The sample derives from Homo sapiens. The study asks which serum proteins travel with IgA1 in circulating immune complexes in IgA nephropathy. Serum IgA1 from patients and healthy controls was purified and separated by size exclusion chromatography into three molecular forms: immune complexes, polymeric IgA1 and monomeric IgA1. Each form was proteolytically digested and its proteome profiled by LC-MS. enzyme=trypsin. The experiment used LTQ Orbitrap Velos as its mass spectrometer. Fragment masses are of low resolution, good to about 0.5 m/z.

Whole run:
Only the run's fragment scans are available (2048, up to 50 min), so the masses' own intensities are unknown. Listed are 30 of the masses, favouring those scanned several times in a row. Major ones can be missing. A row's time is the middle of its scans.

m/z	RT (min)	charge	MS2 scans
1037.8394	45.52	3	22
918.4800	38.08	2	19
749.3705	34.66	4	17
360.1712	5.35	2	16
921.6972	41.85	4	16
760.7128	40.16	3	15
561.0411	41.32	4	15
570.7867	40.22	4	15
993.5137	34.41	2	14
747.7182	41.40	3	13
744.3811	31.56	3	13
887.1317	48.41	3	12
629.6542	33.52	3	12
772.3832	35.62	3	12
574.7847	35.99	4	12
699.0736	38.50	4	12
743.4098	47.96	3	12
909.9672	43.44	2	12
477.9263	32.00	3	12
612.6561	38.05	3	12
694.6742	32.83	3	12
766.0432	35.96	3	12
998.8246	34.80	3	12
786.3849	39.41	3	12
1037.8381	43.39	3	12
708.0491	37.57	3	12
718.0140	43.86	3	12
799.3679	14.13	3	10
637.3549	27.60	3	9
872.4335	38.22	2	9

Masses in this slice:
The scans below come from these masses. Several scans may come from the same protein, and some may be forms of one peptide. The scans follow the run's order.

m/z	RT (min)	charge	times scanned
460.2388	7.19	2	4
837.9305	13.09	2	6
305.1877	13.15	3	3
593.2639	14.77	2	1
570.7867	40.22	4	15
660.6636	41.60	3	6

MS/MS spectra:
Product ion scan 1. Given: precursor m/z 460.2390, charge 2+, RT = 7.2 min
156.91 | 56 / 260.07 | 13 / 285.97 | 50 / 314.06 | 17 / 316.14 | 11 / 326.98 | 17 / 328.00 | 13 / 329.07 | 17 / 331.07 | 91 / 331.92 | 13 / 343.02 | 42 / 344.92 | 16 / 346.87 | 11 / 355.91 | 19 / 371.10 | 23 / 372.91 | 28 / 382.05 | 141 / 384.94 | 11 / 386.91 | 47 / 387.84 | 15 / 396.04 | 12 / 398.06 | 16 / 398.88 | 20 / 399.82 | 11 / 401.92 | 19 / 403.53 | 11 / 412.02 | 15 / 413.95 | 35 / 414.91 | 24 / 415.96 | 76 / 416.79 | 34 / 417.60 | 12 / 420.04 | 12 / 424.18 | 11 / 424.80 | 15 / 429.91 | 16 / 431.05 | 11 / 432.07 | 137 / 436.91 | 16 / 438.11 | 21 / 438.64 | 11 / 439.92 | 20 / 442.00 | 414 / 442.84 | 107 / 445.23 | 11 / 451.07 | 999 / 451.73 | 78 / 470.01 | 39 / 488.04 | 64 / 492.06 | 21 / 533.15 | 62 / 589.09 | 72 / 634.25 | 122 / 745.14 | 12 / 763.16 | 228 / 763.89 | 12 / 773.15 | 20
Best hit: GVETTTPSK [almost certain]
From: Immunoglobulin lambda constant 2 (IGLC2, P0DOY2) (or a close relative)
Fragment ions:
- b2, 156.91
- b3, 285.97
- y3, 331.07
- y7^2, 382.05
- b4, 386.91
- b4 iso1, 387.84
- y4, 432.07
- p-H2O^2, 451.07
- b5-H2O, 470.01
- b5, 488.04
- y5, 533.15
- b6, 589.09
- y6, 634.25
- y7, 763.16

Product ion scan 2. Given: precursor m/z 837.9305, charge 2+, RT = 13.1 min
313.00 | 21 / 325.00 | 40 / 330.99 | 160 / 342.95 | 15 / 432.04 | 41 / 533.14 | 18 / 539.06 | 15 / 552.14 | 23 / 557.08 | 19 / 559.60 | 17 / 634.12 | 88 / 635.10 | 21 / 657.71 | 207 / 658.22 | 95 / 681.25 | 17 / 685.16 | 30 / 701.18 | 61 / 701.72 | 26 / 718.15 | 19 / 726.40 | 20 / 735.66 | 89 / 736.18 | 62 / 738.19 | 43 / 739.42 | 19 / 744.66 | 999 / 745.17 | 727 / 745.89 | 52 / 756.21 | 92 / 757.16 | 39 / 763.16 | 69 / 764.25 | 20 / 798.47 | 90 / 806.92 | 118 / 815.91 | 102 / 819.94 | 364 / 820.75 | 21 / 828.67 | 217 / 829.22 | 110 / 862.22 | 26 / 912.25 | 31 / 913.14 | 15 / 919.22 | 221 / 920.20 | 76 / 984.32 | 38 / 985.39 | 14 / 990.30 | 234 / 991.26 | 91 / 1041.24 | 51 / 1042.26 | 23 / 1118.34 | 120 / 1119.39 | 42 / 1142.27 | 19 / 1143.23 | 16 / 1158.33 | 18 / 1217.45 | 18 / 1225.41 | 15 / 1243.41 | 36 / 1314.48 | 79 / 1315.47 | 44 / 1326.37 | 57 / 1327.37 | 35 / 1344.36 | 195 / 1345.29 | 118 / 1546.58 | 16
Against scan 1, this peptide measures about 755.38 Da heavier. Shared peaks include scan 1's y3, y4, y5, y6 and y7. Moved by the same mass: that scan's b2 to 912.25 (b10 here), b3 to 1041.24 (b11 here), b5 to 1243.41 (b13 here), b6 to 1344.36 (b14 here).
Best hit: ADSSPVKAGVETTTPSK [almost certain]
From: Immunoglobulin lambda constant 2 (IGLC2, P0DOY2) (or a close relative)
Fragment ions:
- y3-H2O, 313.00
- y3, 330.99
- b4-H2O, 342.95
- y4, 432.04
- y5, 533.14
- b6-H2O, 539.06
- b6, 557.08
- y6, 634.12
- y6 iso1, 635.10
- y13^2, 657.71
- b7, 685.16
- y14^2, 701.18
- y15-H2O^2, 735.66
- b8-H2O, 738.19
- y15^2, 744.66
- b8, 756.21
- b8 iso1, 757.16
- y7, 763.16
- y7 iso1, 764.25
- p-H2O^2, 828.67
- y8, 862.22
- b10, 912.25
- b10 iso1, 913.14
- y9, 919.22
- y9 iso1, 920.20
- y10, 990.30
- y10 iso1, 991.26
- b11, 1041.24
- b11 iso1, 1042.26
- y11, 1118.34
- y11 iso1, 1119.39
- b13-H2O, 1225.41
- b13, 1243.41
- y13, 1314.48
- y13 iso1, 1315.47
- b14-H2O, 1326.37
- b14, 1344.36
- b14 iso1, 1345.29

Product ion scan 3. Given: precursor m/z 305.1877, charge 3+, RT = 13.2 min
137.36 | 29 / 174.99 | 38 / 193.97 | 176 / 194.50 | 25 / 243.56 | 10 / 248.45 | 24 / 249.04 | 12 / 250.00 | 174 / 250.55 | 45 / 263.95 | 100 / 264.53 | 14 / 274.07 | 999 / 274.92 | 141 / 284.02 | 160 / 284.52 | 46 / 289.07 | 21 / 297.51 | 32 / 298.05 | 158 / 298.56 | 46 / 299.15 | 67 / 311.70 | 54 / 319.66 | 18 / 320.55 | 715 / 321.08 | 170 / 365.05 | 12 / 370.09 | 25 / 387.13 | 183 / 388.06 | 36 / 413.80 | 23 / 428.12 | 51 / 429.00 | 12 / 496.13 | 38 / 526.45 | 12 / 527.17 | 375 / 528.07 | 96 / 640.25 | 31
Best hit: SPKDVLVR [almost certain]
From: Immunoglobulin heavy constant alpha 1 (IGHA1, P01876) (or a close relative)
Fragment ions:
- y1, 174.99
- y3^2, 193.97
- b5^2, 263.95
- y2, 274.07
- b6-H2O^2, 311.70
- b6^2, 320.55
- y3, 387.13
- y3 iso1, 388.06
- y7^2, 413.80
- b4, 428.12
- b4 iso1, 429.00
- b5, 527.17
- b5 iso1, 528.07
- b6, 640.25

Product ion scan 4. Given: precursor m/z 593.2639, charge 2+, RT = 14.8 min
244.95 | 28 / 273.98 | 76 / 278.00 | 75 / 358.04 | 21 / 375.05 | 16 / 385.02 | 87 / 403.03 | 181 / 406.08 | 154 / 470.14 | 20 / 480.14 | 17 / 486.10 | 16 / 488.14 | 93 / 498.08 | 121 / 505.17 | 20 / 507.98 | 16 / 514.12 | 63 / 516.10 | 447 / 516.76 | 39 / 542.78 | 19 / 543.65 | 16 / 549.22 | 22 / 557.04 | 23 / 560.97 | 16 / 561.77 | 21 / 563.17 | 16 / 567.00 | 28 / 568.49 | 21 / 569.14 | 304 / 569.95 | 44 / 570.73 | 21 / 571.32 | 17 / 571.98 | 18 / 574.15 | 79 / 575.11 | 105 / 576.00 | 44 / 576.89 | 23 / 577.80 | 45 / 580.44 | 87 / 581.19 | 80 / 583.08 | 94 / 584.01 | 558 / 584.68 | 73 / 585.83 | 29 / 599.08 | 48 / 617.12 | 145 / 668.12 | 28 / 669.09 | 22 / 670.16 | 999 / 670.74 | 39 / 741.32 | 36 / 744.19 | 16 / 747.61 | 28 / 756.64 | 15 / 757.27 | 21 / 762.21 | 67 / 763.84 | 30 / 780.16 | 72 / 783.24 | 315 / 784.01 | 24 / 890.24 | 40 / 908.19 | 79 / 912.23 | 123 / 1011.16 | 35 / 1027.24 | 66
Best hit: TGDEITYQCR [almost certain]
From: Complement factor H (CFH, P08603)
Fragment ions:
- b3, 273.98
- y2, 278.00
- b4-H2O, 385.02
- b4, 403.03
- y3, 406.08
- a5, 488.14
- b5-H2O, 498.08
- y8^2, 514.12
- b5, 516.10
- y4, 569.14
- y4 iso1, 569.95
- p-H2O^2, 584.01
- b6-H2O, 599.08
- b6, 617.12
- y5, 670.16
- b7-H2O, 762.21
- b7, 780.16
- y6, 783.24
- b8-H2O, 890.24
- b8, 908.19
- y7, 912.23
- b9, 1011.16
- y8, 1027.24

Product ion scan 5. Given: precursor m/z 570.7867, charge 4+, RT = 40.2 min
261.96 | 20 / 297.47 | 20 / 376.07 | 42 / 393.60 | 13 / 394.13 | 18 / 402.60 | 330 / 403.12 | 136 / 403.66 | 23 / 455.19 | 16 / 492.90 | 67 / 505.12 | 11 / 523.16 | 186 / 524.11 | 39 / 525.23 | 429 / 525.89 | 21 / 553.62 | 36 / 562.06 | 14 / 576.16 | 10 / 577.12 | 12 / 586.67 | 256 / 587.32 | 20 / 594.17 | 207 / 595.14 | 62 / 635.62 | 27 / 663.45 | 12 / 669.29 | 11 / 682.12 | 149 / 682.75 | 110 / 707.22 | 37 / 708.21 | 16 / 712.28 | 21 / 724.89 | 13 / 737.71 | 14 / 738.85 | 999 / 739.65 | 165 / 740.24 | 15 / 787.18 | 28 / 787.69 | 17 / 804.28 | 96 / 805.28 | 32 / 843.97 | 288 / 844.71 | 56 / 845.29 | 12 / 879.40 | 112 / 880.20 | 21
Best hit: KGDTFSCMVGHEALPLAFTQK [almost certain]
From: Immunoglobulin heavy constant alpha 1 (IGHA1, P01876)
Fragment ions:
- y5^2, 297.47
- y3, 376.07
- y7^2, 402.60
- y4, 523.16
- y4 iso1, 524.11
- b15^3, 525.23
- b17^3, 586.67
- y5, 594.17
- y5 iso1, 595.14
- b13^2, 682.12
- y6, 707.22
- y6 iso1, 708.21
- b14^2, 738.85
- b15^2, 787.18
- y7, 804.28
- y7 iso1, 805.28
- b16^2, 843.97
- b17^2, 879.40

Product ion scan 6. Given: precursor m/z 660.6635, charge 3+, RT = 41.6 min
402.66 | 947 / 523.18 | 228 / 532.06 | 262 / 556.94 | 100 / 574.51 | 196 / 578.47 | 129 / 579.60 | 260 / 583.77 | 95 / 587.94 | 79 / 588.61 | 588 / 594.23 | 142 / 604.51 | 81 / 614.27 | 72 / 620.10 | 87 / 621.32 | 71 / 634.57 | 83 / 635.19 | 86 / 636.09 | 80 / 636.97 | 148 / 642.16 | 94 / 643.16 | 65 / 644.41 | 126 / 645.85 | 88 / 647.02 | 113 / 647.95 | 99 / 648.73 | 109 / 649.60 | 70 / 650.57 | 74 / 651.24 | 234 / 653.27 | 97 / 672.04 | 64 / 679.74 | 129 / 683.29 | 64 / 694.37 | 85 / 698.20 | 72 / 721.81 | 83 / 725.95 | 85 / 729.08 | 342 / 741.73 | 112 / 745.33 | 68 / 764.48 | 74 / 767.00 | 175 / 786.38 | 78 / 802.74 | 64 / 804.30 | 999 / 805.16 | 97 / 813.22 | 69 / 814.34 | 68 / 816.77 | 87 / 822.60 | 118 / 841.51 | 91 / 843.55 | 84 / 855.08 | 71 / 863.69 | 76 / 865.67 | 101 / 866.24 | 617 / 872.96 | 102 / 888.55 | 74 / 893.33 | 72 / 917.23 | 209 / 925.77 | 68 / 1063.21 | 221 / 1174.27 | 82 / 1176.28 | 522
Relative to scan 5, the neutral mass is about 300.15 Da lighter. The peaks in common include that scan's y4, y5, y7 and y7^2. Shifted by that mass, divided by the ion's charge: scan 5's b13^2 to 532.06 (b10^2 here), b14^2 to 588.61 (b11^2 here), b17^2 to 729.08 (b14^2 here).
Best hit: TFSCMVGHEALPLAFTQK [almost certain]
From: Immunoglobulin heavy constant alpha 1 (IGHA1, P01876) (or a close relative)
Fragment ions:
- y7^2, 402.66
- y4, 523.18
- b10^2, 532.06
- b11-H2O^2, 579.60
- b11^2, 588.61
- y5, 594.23
- a7, 698.20
- b7, 725.95
- b14^2, 729.08
- y7-H2O, 786.38
- b15^2, 802.74
- y7, 804.30
- y7 iso1, 805.16
- y15^2, 822.60
- y16^2, 866.24
- b17^2 or y8, 917.23
- b10, 1063.21
- b11, 1176.28

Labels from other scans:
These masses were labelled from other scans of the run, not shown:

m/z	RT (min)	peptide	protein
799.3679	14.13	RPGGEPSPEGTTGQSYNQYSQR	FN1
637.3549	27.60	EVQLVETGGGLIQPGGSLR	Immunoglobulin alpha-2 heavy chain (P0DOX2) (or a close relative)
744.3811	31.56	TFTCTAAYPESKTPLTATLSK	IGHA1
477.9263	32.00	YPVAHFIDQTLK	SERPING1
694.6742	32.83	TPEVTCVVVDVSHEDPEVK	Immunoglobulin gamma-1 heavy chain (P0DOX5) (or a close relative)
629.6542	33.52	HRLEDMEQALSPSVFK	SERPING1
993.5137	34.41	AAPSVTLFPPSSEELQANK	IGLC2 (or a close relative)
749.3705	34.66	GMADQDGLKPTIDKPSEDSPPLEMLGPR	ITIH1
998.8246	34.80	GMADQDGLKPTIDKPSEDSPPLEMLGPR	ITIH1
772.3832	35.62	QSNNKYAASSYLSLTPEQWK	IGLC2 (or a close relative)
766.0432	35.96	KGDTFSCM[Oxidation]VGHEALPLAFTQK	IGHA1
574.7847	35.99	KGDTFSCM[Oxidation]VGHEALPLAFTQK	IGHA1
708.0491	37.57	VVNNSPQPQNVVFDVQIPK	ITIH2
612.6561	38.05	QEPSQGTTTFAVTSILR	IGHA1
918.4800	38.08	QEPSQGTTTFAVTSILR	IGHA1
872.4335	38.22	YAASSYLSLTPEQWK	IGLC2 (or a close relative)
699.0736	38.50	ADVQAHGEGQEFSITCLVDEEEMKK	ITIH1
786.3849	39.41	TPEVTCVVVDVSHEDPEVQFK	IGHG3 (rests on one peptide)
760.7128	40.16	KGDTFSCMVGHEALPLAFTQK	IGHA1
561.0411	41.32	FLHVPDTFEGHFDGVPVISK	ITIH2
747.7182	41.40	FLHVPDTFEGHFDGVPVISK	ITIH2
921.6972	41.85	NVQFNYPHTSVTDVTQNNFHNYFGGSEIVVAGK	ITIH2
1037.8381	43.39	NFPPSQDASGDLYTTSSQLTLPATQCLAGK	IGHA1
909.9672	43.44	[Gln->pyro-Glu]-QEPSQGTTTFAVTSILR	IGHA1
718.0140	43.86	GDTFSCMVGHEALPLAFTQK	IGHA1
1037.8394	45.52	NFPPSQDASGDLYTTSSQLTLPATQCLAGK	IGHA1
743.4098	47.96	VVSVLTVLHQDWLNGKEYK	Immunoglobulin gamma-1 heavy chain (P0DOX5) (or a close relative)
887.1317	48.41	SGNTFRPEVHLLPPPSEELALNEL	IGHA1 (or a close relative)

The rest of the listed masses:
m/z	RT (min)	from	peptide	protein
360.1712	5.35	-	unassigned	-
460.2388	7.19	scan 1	GVETTTPSK	IGLC2 (or a close relative)
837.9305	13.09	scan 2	ADSSPVKAGVETTTPSK	IGLC2 (or a close relative)
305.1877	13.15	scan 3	SPKDVLVR	IGHA1 (or a close relative)
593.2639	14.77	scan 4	TGDEITYQCR	CFH
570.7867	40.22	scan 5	KGDTFSCMVGHEALPLAFTQK	IGHA1
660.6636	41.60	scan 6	TFSCMVGHEALPLAFTQK	IGHA1 (or a close relative)

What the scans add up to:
- Scans 1 and 2: 2 peptides of Immunoglobulin lambda constant 2 (IGLC2, P0DOY2). These scans cover residues 44-60 of its 106 residues. Each could also come from a close relative.
- Scans 3, 5 and 6: 3 peptides of Immunoglobulin heavy constant alpha 1 (IGHA1, P01876). These scans cover residues 256-263 and 307-327 of its 398 residues. 2 of the peptides could also come from a close relative.